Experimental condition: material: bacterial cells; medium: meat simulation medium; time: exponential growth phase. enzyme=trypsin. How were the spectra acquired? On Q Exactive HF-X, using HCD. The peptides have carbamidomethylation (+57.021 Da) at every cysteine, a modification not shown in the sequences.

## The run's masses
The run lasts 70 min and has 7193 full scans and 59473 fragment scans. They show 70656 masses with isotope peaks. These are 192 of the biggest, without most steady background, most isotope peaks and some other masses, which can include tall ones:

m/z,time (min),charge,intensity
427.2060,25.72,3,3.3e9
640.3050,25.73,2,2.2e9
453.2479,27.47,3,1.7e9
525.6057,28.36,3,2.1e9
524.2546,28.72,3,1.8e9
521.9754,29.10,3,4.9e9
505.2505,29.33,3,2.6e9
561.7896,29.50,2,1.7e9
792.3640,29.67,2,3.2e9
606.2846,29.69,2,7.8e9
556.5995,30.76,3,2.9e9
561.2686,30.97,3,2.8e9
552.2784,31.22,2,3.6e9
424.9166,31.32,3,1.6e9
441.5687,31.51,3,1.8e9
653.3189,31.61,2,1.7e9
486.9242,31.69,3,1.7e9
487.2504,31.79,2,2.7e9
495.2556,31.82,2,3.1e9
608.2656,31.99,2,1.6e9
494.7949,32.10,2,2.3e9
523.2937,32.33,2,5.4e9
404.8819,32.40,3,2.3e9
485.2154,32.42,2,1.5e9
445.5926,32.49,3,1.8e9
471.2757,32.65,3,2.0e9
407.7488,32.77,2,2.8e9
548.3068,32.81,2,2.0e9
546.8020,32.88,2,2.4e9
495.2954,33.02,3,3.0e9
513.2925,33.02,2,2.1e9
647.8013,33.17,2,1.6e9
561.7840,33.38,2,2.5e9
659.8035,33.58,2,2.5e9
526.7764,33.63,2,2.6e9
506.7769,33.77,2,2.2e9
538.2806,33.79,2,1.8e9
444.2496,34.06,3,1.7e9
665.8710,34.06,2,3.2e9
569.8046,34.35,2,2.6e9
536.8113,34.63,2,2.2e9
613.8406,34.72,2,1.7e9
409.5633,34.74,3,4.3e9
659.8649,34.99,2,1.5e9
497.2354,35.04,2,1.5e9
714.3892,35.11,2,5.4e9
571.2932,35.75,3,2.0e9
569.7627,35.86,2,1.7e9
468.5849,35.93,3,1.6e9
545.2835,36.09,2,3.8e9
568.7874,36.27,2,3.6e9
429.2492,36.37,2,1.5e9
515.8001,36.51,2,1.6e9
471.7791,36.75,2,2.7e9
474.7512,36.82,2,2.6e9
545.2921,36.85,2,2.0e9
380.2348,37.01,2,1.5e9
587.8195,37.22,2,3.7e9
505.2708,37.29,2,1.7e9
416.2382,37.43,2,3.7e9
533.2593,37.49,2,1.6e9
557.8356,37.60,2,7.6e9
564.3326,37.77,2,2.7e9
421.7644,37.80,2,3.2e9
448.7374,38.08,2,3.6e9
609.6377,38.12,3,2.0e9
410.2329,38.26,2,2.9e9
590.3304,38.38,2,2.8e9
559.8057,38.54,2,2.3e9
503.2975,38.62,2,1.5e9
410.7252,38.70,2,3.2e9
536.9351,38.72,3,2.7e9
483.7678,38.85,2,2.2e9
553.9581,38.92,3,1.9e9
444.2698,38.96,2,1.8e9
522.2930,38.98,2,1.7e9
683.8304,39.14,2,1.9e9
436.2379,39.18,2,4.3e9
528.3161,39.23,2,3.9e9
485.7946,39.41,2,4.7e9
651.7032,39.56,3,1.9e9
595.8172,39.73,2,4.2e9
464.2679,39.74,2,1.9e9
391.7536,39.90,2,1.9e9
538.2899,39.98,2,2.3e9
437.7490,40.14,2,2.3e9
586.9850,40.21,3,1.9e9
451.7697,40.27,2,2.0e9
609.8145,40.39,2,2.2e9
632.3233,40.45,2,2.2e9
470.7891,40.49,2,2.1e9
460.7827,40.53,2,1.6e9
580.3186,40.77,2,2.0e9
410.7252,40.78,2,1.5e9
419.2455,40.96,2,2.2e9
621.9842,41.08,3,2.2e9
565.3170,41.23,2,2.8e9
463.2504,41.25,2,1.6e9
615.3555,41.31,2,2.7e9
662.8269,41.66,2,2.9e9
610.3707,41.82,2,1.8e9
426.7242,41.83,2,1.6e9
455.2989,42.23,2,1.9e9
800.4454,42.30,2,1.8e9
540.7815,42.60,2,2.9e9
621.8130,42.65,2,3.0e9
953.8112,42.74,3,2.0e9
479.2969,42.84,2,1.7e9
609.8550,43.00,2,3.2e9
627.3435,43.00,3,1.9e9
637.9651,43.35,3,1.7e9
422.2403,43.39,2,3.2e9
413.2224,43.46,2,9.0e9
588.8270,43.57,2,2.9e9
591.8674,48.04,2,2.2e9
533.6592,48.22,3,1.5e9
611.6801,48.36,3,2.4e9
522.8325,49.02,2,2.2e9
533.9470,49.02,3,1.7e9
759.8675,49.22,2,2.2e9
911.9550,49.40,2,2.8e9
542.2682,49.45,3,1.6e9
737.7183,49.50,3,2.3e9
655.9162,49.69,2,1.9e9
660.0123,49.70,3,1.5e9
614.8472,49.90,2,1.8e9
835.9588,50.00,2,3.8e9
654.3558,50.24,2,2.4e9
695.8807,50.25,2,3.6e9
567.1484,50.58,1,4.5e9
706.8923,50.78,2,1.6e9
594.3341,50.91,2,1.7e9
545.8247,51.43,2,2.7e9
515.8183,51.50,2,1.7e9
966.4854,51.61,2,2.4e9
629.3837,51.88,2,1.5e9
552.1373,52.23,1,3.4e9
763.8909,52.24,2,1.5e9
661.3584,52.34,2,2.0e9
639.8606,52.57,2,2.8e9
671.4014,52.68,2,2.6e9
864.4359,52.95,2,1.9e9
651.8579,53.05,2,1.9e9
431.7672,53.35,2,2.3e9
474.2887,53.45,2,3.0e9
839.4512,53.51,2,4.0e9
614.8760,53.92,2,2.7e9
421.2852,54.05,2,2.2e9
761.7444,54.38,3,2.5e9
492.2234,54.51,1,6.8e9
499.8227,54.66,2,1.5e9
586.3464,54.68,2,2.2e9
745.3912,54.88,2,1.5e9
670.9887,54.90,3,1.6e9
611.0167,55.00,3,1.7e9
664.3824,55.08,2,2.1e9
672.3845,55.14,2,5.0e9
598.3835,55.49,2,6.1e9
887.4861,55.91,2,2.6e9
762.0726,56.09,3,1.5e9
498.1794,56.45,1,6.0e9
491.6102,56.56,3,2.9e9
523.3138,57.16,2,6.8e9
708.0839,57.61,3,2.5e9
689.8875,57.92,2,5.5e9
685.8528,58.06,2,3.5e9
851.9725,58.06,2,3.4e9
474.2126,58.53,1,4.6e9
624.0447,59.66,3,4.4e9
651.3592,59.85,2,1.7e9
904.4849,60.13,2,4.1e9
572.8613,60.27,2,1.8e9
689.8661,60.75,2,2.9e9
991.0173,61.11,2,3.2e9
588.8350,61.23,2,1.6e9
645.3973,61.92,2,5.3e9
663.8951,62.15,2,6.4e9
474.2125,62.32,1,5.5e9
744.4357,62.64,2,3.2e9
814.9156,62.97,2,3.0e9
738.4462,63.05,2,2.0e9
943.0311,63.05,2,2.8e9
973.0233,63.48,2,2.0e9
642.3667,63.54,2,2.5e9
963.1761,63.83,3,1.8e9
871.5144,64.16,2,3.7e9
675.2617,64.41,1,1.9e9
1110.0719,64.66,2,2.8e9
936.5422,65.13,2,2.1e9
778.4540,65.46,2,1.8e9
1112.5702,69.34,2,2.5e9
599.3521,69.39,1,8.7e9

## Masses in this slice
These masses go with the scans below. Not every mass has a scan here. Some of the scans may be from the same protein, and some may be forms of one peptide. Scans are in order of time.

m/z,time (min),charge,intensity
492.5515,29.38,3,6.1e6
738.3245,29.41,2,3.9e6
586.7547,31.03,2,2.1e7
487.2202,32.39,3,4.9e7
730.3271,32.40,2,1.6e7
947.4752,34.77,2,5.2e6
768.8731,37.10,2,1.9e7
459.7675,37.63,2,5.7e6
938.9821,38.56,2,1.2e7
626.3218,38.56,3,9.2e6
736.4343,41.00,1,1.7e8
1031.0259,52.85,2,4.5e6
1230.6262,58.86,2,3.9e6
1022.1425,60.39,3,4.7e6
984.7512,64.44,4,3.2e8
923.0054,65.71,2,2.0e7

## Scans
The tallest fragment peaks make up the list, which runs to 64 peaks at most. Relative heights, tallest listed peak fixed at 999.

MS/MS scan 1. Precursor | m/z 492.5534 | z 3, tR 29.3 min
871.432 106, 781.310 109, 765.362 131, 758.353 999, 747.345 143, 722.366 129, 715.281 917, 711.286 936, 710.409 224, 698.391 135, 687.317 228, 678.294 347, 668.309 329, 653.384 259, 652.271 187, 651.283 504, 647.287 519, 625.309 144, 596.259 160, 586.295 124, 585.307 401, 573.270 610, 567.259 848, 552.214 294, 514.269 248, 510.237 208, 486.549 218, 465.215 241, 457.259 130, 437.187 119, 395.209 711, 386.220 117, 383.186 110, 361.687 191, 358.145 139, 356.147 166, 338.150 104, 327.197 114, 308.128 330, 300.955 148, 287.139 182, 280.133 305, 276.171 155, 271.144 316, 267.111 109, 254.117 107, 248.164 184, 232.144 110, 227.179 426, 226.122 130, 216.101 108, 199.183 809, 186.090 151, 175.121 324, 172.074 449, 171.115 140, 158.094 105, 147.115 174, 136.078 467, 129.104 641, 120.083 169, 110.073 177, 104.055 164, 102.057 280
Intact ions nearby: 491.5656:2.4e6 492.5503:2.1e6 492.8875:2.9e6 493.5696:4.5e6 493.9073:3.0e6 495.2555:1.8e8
Ions assigned: imm E (102.057), imm M (104.055), imm Y (136.078), y1-NH3 (158.094), y1 (175.121), y2 (232.144), b5++ (356.147), y7++ (383.186), y3 (395.209), parent-H2O+++ (486.549), y4 (510.237), y5 (567.259), b4 (596.259), b5-CH4SO (647.287), y6-NH3 (651.283), y6 (668.309), b5 (711.286), y7-H2O (747.345), y7 (765.362)
Rank 1: M(+15.99)RYEDPTGDYGR (prob. 0.99)
Another precursor seems to contribute: NGVYDM(+15.99)DR, 2+, precursor 493.21. Ions: b2 (172.074), b3 (271.144), y3 (437.187), y4 (552.214), y5 (715.281)

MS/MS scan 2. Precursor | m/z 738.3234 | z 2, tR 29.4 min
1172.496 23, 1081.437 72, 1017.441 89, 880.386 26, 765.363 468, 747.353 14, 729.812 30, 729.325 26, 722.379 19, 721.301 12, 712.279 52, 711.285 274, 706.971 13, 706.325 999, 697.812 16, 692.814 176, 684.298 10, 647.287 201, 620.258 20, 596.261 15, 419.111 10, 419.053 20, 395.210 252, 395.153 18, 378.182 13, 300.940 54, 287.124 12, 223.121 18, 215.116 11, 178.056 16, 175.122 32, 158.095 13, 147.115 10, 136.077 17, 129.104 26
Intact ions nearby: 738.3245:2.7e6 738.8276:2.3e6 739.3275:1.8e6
Same neutral mass as scan 1, in a different charge state and at about the same time. Recurring here: scan 1's b4, b5, y1, y3 and y7.
Ions assigned: imm Y (136.077), y1-NH3 (158.095), y1 (175.122), y2-NH3 (215.116), b2-NH3 (287.124), y3-NH3 (378.182), y3 (395.210), b4 (596.261), b5-CH4SO (647.287), parent-CH4SO++ (706.325), b5 (711.285), parent-H2O++ (729.325), parent-NH3++ (729.812), y7-H2O (747.353), y7 (765.363), y8 (880.386), b9-CH4SO (1017.441), b9 (1081.437), y10 (1172.496)
Rank 1: M(+15.99)RYEDPTGDYGR (prob. 0.90)

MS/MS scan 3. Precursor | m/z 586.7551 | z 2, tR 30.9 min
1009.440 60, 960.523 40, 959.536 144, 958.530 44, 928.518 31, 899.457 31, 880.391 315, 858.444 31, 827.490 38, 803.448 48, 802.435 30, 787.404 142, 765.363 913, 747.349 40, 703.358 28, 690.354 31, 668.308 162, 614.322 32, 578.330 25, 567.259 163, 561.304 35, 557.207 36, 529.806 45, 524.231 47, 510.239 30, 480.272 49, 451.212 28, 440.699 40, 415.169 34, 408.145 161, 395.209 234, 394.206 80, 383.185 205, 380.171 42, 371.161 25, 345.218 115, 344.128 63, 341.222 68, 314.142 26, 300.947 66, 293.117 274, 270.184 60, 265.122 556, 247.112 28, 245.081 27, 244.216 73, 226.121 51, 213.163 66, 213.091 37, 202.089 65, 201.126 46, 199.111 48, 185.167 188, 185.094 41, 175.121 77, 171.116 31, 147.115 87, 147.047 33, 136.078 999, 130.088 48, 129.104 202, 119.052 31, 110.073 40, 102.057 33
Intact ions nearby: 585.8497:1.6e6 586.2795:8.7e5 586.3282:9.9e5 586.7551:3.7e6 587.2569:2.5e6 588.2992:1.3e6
Relative to scan 2, this peptide measures about 303.14 Da lighter. Recurring here: scan 2's y1, y3, y7 and y8. Shifted by that mass: that scan's b4 to 293.117 (b2 here), b5 to 408.145 (b3 here).
Ions assigned: imm E (102.057), imm Y (136.078), internal PT-CO (171.116), y1 (175.121), internal DP-CO (185.094), internal PT (199.111), internal DP (213.091), internal ED (245.081), a2 (265.122), b2 (293.117), internal DPT (314.142), internal DPTG (371.161), y7++ (383.185), y3 (395.209), b3 (408.145), y8++ (440.699), y4 (510.239), y5 (567.259), y6 (668.308), y7-H2O (747.349), y7 (765.363), y8 (880.391), y9 (1009.440)
Rank 1: YEDPTGDYGR (prob. 0.99)

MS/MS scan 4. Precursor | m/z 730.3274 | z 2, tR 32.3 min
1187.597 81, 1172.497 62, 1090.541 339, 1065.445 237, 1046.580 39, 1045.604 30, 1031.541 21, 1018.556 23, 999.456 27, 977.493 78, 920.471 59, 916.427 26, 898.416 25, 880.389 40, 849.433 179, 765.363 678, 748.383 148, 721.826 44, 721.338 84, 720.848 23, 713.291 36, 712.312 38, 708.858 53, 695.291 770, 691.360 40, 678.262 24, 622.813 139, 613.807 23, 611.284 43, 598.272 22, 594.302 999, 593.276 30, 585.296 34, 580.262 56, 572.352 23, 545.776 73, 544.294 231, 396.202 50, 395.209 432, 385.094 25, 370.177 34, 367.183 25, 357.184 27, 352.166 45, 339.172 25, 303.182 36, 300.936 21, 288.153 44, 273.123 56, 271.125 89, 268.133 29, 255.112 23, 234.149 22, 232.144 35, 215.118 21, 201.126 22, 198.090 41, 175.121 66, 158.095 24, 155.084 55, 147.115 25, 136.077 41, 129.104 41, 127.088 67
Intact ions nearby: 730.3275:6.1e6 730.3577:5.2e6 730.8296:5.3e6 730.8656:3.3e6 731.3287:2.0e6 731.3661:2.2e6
Compared with scan 2, the neutral mass is about 15.99 Da lighter. Recurring here: scan 2's y1, y3, y7, y8 and y10. Shifted by that mass: that scan's b4 to 580.262, b5 to 695.291, b9 to 1065.445.
Ions assigned: imm Y (136.077), y1-NH3 (158.095), y1 (175.121), y2-NH3 (215.118), y2 (232.144), b2-NH3 (271.125), b2 (288.153), y3 (395.209), b4 (580.262), b5-NH3 (678.262), b5 (695.291), y7 (765.363), y8 (880.389), b9 (1065.445), y10 (1172.497)
Rank 1: MRYEDPTGDYGR (prob. 0.99)

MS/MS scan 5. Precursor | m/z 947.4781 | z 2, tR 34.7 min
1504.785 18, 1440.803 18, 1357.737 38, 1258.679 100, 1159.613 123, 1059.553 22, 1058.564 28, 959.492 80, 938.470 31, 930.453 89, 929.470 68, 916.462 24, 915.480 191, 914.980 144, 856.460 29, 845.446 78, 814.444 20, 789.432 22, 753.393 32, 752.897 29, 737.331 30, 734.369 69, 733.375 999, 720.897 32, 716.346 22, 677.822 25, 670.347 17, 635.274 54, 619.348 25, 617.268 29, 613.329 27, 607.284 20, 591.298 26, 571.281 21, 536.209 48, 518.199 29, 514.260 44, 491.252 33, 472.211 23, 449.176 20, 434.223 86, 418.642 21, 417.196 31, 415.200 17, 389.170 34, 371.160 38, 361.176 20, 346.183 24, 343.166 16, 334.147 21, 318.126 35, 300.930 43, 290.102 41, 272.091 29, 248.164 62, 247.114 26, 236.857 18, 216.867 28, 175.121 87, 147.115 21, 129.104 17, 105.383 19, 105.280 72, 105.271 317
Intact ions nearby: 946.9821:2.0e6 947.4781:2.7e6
Ions assigned: y1-H2O (129.104), y1 (147.115), y2 (248.164), b3-H2O (272.091), b3 (290.102), internal SVM(+15.99) (334.147), internal VM(+15.99)V (346.183), a4 (361.176), b4-H2O (371.160), b4 (389.170), internal DSVM(+15.99) (449.176), b5-CH4SO (472.211), y4 (491.252), b5-H2O (518.199), b5 (536.209), b6-CH4SO (571.281), a6 (607.284), b6-H2O (617.268), y5 (619.348), b6 (635.274), b7-CH4SO (670.347), y13-CH4SO++ (720.897), y13++ (752.897), y13++ isotope (753.393), y7 (845.446), parent-CH4SO++ (914.980), parent-CH4SO++ isotope (915.480), b9-H2O (916.462), parent-NH3++ (938.470), y8 (959.492), y9 (1058.564), y10 (1159.613), y11 (1258.679), y12 (1357.737), y13 (1504.785)
Rank 1: SDSVM(+15.99)VVTVNPEKNETK with an M+1 precursor (prob. 0.99)

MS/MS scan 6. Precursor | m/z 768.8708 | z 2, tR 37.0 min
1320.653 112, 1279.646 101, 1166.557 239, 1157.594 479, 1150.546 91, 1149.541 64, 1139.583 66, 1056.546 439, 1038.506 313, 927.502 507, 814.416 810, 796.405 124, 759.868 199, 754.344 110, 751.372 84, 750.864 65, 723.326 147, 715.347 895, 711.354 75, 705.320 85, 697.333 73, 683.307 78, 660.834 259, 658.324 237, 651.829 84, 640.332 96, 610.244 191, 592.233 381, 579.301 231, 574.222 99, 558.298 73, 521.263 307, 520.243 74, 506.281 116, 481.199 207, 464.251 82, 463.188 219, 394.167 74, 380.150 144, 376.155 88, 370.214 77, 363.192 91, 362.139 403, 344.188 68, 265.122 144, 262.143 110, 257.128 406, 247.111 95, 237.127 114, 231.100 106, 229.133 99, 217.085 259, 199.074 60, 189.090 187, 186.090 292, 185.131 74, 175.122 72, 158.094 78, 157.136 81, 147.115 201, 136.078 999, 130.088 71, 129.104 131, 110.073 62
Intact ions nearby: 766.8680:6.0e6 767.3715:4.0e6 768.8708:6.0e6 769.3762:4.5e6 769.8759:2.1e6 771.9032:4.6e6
Ions assigned: imm H (110.073), y1-H2O (129.104), y1-NH3 (130.088), imm Y (136.078), y1 (147.115), a2 (189.090), b2-H2O (199.074), b2 (217.085), internal TE (231.100), internal TY-CO (237.127), internal TY-H2O (247.111), y2 (262.143), internal TY (265.122), internal TEI (344.188), b3-H2O (362.139), y3 (363.192), internal YTE-H2O (376.155), b3 (380.150), internal YTE (394.167), b4-H2O (463.188), y9++ (464.251), b4 (481.199), y5 (521.263), y11++ (579.301), b5-H2O (592.233), b5 (610.244), y12-H2O++ (651.829), y6 (658.324), y12++ (660.834), y7-H2O (697.333), b6-H2O (705.320), y13++ (711.354), y7 (715.347), b6 (723.326), parent-H2O++ (759.868), y8-H2O (796.405), y8 (814.416), y9 (927.502), y10 (1056.546), y11-H2O (1139.583), y11 (1157.594), y12 (1320.653)
Rank 1: DTYTEIVGHGTTDK (prob. 0.99)
Another precursor seems to contribute: NAAIQGNLAYSEER, 2+, precursor 768.38. Ions: y1 (175.122), b2 (186.090), b3 (257.128), b4 (370.214), y4 (520.243), y5 (683.307), y6 (754.344), y10 (1166.557), y11 (1279.646)

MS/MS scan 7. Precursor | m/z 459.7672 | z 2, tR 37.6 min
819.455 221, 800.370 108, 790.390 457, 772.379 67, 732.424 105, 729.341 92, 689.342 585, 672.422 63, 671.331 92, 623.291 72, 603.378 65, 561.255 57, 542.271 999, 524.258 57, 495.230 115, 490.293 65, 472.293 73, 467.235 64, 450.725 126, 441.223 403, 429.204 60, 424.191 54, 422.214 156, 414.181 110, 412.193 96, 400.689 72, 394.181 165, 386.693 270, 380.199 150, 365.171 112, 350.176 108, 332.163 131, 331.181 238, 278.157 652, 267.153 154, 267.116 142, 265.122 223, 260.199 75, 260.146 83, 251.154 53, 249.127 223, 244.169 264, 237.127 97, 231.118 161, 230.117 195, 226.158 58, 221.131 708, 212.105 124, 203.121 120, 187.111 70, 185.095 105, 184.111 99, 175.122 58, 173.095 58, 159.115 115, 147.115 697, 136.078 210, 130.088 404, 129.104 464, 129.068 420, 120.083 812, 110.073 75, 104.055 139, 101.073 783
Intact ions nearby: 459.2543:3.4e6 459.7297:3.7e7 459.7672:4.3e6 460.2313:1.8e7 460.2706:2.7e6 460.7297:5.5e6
Ions assigned: y1-H2O (129.104), y1-NH3 (130.088), y1 (147.115), a2 (159.115), b2 (187.111), y2 (260.199), y4 (490.293), y5 (603.378), y6 (732.424), y7 (819.455)
Rank 1: VSELTELK (prob. 0.90)
Another precursor seems to contribute: GATFTYMK, 2+, precursor 459.73. Ions: b2 (129.068), b3 (230.117), y2 (278.157), y3 (441.223), y4 (542.271), y5 (689.342), y6 (790.390)

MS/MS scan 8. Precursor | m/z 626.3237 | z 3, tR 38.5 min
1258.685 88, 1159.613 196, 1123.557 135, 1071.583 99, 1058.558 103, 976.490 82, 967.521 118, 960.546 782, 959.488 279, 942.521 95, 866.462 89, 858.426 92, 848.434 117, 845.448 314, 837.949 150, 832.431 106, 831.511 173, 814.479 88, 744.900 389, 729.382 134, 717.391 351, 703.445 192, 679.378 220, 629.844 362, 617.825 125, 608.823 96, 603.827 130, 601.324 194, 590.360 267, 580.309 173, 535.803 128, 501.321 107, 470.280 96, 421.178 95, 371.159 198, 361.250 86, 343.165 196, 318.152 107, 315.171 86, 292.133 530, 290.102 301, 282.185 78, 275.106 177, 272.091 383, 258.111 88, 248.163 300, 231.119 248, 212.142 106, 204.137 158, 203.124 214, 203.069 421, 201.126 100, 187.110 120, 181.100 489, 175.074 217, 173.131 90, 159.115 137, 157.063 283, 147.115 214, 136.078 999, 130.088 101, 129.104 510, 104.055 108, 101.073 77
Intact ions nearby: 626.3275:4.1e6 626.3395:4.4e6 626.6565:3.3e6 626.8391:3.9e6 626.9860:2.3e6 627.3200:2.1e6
Ions assigned: imm M (104.055), y1-H2O (129.104), y1-NH3 (130.088), y1 (147.115), a2 (175.074), b2 (203.069), y2 (248.163), b3-H2O (272.091), b3 (290.102), internal TVN (315.171), internal SVM (318.152), b4-H2O (371.159), y10++ (580.309), y11++ (629.844), y12++ (679.378), y13++ (744.900), y15++ (837.949), y7 (845.448), y8 (959.488), y9 (1058.558), y10 (1159.613), y11 (1258.685)
Rank 1: SDSVMVVTVNPEKNETK (prob. 0.99)
Another precursor seems to contribute: RLEAMQESTDSEVQVR, 3+, precursor 626.65. Ions: b4 (470.280), y4 (501.321), b5 (601.324), b6 (729.382), y7 (832.431), b7 (858.426)

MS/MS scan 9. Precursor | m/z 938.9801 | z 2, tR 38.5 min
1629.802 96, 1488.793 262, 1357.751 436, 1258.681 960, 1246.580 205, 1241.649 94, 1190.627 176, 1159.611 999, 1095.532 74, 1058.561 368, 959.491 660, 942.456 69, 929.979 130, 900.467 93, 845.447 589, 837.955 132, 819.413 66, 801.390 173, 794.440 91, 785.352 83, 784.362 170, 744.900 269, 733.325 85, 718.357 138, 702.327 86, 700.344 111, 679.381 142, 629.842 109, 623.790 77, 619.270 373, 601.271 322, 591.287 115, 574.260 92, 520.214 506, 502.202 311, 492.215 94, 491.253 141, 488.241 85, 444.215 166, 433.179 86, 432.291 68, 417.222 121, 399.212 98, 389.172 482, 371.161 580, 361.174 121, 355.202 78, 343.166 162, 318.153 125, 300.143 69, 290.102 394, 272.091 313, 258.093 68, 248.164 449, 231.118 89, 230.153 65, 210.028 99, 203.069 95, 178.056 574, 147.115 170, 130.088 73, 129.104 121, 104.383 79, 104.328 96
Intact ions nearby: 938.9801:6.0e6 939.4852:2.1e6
Same neutral mass as scan 8, in a different charge state and at about the same time. Shared peaks include scan 8's y8, y9, y10, y11, y11++, y12++, y13++ and y15++.
Ions assigned: y1-H2O (129.104), y1-NH3 (130.088), y1 (147.115), b2 (203.069), y2-H2O (230.153), internal VM (231.118), y2 (248.164), b3-H2O (272.091), b3 (290.102), internal SVM-H2O (300.143), internal SVM (318.153), internal PEK (355.202), a4 (361.174), b4-H2O (371.161), b4 (389.172), internal SVMV (417.222), internal DSVM (433.179), y4 (491.253), a5 (492.215), b5-H2O (502.202), b5 (520.214), b6-H2O (601.271), y11++ (629.842), y12++ (679.381), b7-H2O (700.344), b7 (718.357), y13++ (744.900), y14++ (794.440), b8-H2O (801.390), y15++ (837.955), y7 (845.447), b9-H2O (900.467), parent-H2O++ (929.979), y8-NH3 (942.456), y8 (959.491), y9 (1058.561), y10 (1159.611), y11-NH3 (1241.649), y11 (1258.681), y12 (1357.751), y13 (1488.793), b15 (1629.802)
Rank 1: SDSVMVVTVNPEKNETK (prob. 0.99)

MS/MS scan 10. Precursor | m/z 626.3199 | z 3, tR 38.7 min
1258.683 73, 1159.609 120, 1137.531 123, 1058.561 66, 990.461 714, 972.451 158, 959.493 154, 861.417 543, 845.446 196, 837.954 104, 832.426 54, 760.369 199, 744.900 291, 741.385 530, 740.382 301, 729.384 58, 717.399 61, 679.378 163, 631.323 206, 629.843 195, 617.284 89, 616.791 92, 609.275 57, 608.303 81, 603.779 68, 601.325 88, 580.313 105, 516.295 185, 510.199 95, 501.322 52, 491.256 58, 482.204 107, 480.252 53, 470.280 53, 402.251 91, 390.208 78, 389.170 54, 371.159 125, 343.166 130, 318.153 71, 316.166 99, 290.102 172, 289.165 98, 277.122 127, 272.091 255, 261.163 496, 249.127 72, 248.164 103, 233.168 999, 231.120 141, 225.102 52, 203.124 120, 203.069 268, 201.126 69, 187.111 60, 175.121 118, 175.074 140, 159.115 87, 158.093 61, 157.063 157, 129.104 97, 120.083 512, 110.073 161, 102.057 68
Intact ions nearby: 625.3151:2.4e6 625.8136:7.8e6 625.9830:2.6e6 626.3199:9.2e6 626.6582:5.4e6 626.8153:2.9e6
The same neutral mass as scan 9, in a different charge state and at about the same time. Shared peaks include that scan's y8, y9, y10, y11, y11++, y12++, y13++ and y15++.
Ions assigned: imm E (102.057), y1-H2O (129.104), a2 (175.074), b2 (203.069), y2 (248.164), b3-H2O (272.091), b3 (290.102), internal SVM (318.153), b4-H2O (371.159), b4 (389.170), y8++ (480.252), y4 (491.256), y10++ (580.313), y11++ (629.843), y12++ (679.378), y13++ (744.900), y15++ (837.954), y7 (845.446), y8 (959.493), y9 (1058.561), y10 (1159.609), y11 (1258.683)
Rank 1: SDSVMVVTVNPEKNETK (prob. 0.90)
Another precursor seems to contribute: LFETEDNLNR, 2+, precursor 625.81. Ions: y1 (175.121), b2 (261.163), y2 (289.165), b3 (390.208), y3 (402.251), y4 (516.295), y5 (631.323), y6 (760.369), y7 (861.417), y8 (990.461), y9 (1137.531)

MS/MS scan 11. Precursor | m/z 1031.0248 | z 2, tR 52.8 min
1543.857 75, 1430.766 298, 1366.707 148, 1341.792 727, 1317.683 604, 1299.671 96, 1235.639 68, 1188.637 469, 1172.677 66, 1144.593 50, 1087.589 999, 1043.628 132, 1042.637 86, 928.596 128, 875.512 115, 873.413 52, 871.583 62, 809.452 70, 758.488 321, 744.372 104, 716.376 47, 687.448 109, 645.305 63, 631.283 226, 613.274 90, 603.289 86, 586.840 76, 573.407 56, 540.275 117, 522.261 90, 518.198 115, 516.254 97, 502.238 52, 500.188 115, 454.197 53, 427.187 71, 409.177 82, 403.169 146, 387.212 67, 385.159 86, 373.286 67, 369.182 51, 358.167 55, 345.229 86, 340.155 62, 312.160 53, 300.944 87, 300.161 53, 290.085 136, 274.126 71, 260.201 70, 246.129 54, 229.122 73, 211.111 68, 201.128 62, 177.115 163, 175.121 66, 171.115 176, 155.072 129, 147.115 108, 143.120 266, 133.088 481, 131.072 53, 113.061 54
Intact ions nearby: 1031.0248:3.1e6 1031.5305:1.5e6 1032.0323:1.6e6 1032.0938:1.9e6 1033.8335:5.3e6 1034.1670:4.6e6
Ions assigned: internal LG-CO (143.120), internal LG (171.115), y1 (175.121), a2 (201.128), b2-H2O (211.111), b2 (229.122), internal CL-CO (246.129), internal CL (274.126), internal EC (290.085), b3-H2O (340.155), y3 (345.229), b3 (358.167), internal ECL-H2O (385.159), internal CLI (387.212), internal ECL (403.169), b4-H2O (500.188), internal VECL (502.238), internal ECLI (516.254), b4 (518.198), a5 (603.289), b5-H2O (613.274), b5 (631.283), a6 (716.376), b6 (744.372), b7 (873.413), y8 (875.512), y10 (1087.589), y11 (1188.637), y12-H2O (1299.671), y12 (1317.683), y13 (1430.766), y14 (1543.857)
Rank 1: EVECLIETPDTNTTLGLR (prob. 0.99)

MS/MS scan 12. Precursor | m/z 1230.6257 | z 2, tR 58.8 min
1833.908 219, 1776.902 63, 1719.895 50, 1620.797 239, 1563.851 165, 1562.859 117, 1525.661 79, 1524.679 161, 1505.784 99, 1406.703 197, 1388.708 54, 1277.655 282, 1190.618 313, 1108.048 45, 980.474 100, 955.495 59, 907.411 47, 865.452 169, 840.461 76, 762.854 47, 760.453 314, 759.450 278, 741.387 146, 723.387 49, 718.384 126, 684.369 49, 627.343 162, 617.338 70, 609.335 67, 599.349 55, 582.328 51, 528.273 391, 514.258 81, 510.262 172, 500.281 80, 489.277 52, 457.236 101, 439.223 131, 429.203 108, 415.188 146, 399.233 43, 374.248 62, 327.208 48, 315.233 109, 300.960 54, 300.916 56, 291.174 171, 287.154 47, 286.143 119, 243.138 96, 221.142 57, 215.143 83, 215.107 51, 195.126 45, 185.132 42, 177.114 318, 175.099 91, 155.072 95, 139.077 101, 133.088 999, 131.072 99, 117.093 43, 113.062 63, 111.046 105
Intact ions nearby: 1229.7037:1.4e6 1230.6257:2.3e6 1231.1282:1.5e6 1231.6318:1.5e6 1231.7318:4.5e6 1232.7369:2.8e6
Ions assigned: a2 (215.143), b2 (243.138), internal VDA (286.143), y3 (374.248), b4-H2O (439.223), b4 (457.236), y4 (489.277), a5 (500.281), b5-H2O (510.262), b5 (528.273), a6 (599.349), b6-H2O (609.335), y5 (617.338), b6 (627.343), b7 (684.369), y6 (718.384), b8 (741.387), b9 (840.461), y7 (865.452), b10 (955.495), y8 (980.474), y10 (1190.618), y11 (1277.655), y12 (1406.703), y13 (1505.784), y14 (1620.797), y16 (1776.902), y17 (1833.908)
Rank 1: EIVDAVGGVDVESPLDFTQDNIK (prob. 0.99)

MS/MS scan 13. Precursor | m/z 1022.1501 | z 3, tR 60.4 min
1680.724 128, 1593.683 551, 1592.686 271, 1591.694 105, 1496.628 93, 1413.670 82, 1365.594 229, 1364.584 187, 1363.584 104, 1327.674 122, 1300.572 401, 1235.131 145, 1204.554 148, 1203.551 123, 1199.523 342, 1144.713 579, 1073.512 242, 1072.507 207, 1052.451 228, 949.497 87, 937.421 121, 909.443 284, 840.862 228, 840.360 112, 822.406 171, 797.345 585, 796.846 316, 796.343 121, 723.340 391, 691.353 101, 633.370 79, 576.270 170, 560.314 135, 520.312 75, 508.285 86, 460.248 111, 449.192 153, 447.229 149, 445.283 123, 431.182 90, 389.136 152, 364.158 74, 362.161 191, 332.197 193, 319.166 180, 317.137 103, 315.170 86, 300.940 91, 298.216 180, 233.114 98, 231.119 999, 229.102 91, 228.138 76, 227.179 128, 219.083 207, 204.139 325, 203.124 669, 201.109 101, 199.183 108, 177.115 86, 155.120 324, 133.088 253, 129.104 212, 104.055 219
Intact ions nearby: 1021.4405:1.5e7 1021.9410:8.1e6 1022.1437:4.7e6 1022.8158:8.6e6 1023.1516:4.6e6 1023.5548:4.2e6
Ions assigned: imm M (104.055), y1-H2O (129.104), y2 (204.139), y3-NH3 (315.170), y3 (332.197), y4 (445.283), y5 (560.314), b5 (633.370), y6 (691.353), y8 (937.421), b8 (949.497), y9 (1052.451), y10 (1199.523), y11 (1300.572), y12 (1413.670)
Rank 1: YKDILNAMGNNMATNLTFDDMMDIQGK (prob. 0.90)

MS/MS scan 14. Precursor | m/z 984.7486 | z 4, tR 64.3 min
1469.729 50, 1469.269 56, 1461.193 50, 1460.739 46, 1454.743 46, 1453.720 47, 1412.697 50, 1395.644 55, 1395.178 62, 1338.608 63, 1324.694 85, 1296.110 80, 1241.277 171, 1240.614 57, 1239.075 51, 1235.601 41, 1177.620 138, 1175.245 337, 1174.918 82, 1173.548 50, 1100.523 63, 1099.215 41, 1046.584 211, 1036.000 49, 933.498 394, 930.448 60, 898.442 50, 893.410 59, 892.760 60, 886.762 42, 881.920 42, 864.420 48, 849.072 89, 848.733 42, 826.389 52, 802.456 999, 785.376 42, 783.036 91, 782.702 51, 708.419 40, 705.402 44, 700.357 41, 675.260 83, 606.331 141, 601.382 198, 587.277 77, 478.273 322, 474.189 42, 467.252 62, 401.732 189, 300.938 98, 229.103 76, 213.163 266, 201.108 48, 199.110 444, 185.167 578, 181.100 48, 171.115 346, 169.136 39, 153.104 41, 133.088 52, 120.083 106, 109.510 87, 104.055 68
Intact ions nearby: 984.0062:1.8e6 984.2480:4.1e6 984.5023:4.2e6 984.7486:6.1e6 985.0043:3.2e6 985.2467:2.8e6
Ions assigned: imm M (104.055), imm F (120.083), a2 (185.167), internal MP-CO (201.108), b2 (213.163), internal MP (229.103), y8++ (401.732), y9++ (467.252), y4 (478.273), y6 (606.331), y7 (705.402), y8 (802.456), y9 (933.498), y10 (1046.584), y11 (1177.620), y12 (1324.694)
Rank 1: VLPVPM(+15.99)M(+15.99)NIINGGSHADNSIDFQEFMIMPVGAPSFK (prob. 0.85)

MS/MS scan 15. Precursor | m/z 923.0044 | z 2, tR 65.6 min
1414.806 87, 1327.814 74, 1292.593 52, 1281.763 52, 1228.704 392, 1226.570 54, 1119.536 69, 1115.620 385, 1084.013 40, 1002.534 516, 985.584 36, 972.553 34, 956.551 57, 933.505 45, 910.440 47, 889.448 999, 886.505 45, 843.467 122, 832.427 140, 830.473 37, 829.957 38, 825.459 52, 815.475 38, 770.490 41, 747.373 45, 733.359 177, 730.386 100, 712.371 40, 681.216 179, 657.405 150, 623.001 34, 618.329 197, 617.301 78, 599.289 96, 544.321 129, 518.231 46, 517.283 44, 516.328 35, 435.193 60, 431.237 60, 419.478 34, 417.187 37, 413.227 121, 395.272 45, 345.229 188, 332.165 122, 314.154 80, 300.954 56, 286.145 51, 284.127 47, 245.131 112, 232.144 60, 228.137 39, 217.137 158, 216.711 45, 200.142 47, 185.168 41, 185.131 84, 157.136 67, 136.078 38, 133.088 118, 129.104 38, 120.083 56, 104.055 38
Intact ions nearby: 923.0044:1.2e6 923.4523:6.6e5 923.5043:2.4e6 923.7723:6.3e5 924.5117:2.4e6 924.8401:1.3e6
Ions assigned: imm F (120.083), internal PF-CO (217.137), y2 (232.144), internal PF (245.131), b3 (284.127), internal GDL (286.145), internal PFS-H2O (314.154), internal PFS (332.165), y3 (345.229), internal PFSV (431.237), y5 (517.283), b5 (518.231), internal PFSVL (544.321), b6-H2O (599.289), b6 (617.301), y6 (618.329), internal PFSVLL (657.405), b7-H2O (712.371), b7 (730.386), y7 (733.359), a8 (815.475), b8-H2O (825.459), y8 (832.427), b8 (843.467), y9 (889.448), b9 (956.551), y10 (1002.534), y11 (1115.620), y12 (1228.704), y14 (1414.806)
Rank 1: GEPFSVLLLGVDTGDLGR (prob. 0.99)

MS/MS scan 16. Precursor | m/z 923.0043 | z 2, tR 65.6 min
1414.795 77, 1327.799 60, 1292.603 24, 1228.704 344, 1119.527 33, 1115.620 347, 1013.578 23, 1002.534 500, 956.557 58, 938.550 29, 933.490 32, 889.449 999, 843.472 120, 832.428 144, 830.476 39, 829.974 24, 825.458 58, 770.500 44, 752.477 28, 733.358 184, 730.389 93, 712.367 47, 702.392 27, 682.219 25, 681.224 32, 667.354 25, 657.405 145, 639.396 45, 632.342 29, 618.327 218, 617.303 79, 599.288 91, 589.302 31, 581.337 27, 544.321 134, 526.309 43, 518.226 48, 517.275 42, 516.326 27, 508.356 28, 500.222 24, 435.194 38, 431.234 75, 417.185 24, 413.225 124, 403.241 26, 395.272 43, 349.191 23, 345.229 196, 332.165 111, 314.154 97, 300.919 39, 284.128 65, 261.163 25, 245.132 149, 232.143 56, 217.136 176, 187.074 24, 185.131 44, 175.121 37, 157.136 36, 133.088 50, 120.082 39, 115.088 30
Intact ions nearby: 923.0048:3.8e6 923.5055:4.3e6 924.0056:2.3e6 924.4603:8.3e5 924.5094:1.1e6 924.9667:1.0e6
The same precursor as scan 15 and at about the same time. Recurring here: that scan's y5, y6, y7, y8, y9, y10, y11 and y12.
Ions assigned: imm F (120.082), y1 (175.121), b2 (187.074), internal PF-CO (217.136), y2 (232.143), internal PF (245.132), b3 (284.128), internal PFS-H2O (314.154), internal PFS (332.165), y3 (345.229), internal PFSV (431.234), b5-H2O (500.222), y5 (517.275), b5 (518.226), internal PFSVL (544.321), a6 (589.302), b6-H2O (599.288), b6 (617.303), y6 (618.327), internal PFSVLL (657.405), a7 (702.392), b7 (730.389), y7 (733.358), b8-H2O (825.458), y16++ (829.974), y16++ isotope (830.476), y8 (832.428), b8 (843.472), y9 (889.449), b9-H2O (938.550), b9 (956.557), y10 (1002.534), b10 (1013.578), y11 (1115.620), y12 (1228.704)
Rank 1: GEPFSVLLLGVDTGDLGR (prob. 0.99)

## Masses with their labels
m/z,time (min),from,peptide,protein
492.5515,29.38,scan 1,M(+15.99)RYEDPTGDYGR,tagU
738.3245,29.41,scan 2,M(+15.99)RYEDPTGDYGR,tagU
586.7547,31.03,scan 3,YEDPTGDYGR,tagU
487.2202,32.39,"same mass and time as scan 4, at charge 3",MRYEDPTGDYGR,tagU
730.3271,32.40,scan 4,MRYEDPTGDYGR,tagU
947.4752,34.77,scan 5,SDSVM(+15.99)VVTVNPEKNETK with an M+1 precursor,tagU
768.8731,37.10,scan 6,DTYTEIVGHGTTDK,tagU
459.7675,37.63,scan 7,VSELTELK,xerD
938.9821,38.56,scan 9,SDSVMVVTVNPEKNETK,tagU
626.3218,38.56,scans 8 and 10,SDSVMVVTVNPEKNETK,tagU
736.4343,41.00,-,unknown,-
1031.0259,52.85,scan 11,EVECLIETPDTNTTLGLR,xerD
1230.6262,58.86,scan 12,EIVDAVGGVDVESPLDFTQDNIK,tagU
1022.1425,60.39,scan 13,YKDILNAMGNNMATNLTFDDMMDIQGK,tagU
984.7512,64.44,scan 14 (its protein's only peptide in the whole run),VLPVPM(+15.99)M(+15.99)NIINGGSHADNSIDFQEFMIMPVGAPSFK,eno (rests on one peptide)
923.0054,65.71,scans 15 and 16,GEPFSVLLLGVDTGDLGR,tagU

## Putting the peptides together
- Scans 1, 2, 3, 4, 5, 6, 8, 9, 10, 12, 13, 15 and 16: 7 peptides of Polyisoprenyl-teichoic acid--peptidoglycan teichoic acid transferase TagU (tagU, A0A7Z8D0E8). These scans cover residues 56-73, 79-95, 102-115, 153-175, 194-205 and 229-255 of its 301 residues.
- Scans 7 and 11: 2 peptides of Tyrosine recombinase XerD (xerD, A0A2R8A146). These scans cover residues 115-132 and 147-154 of its 296 residues.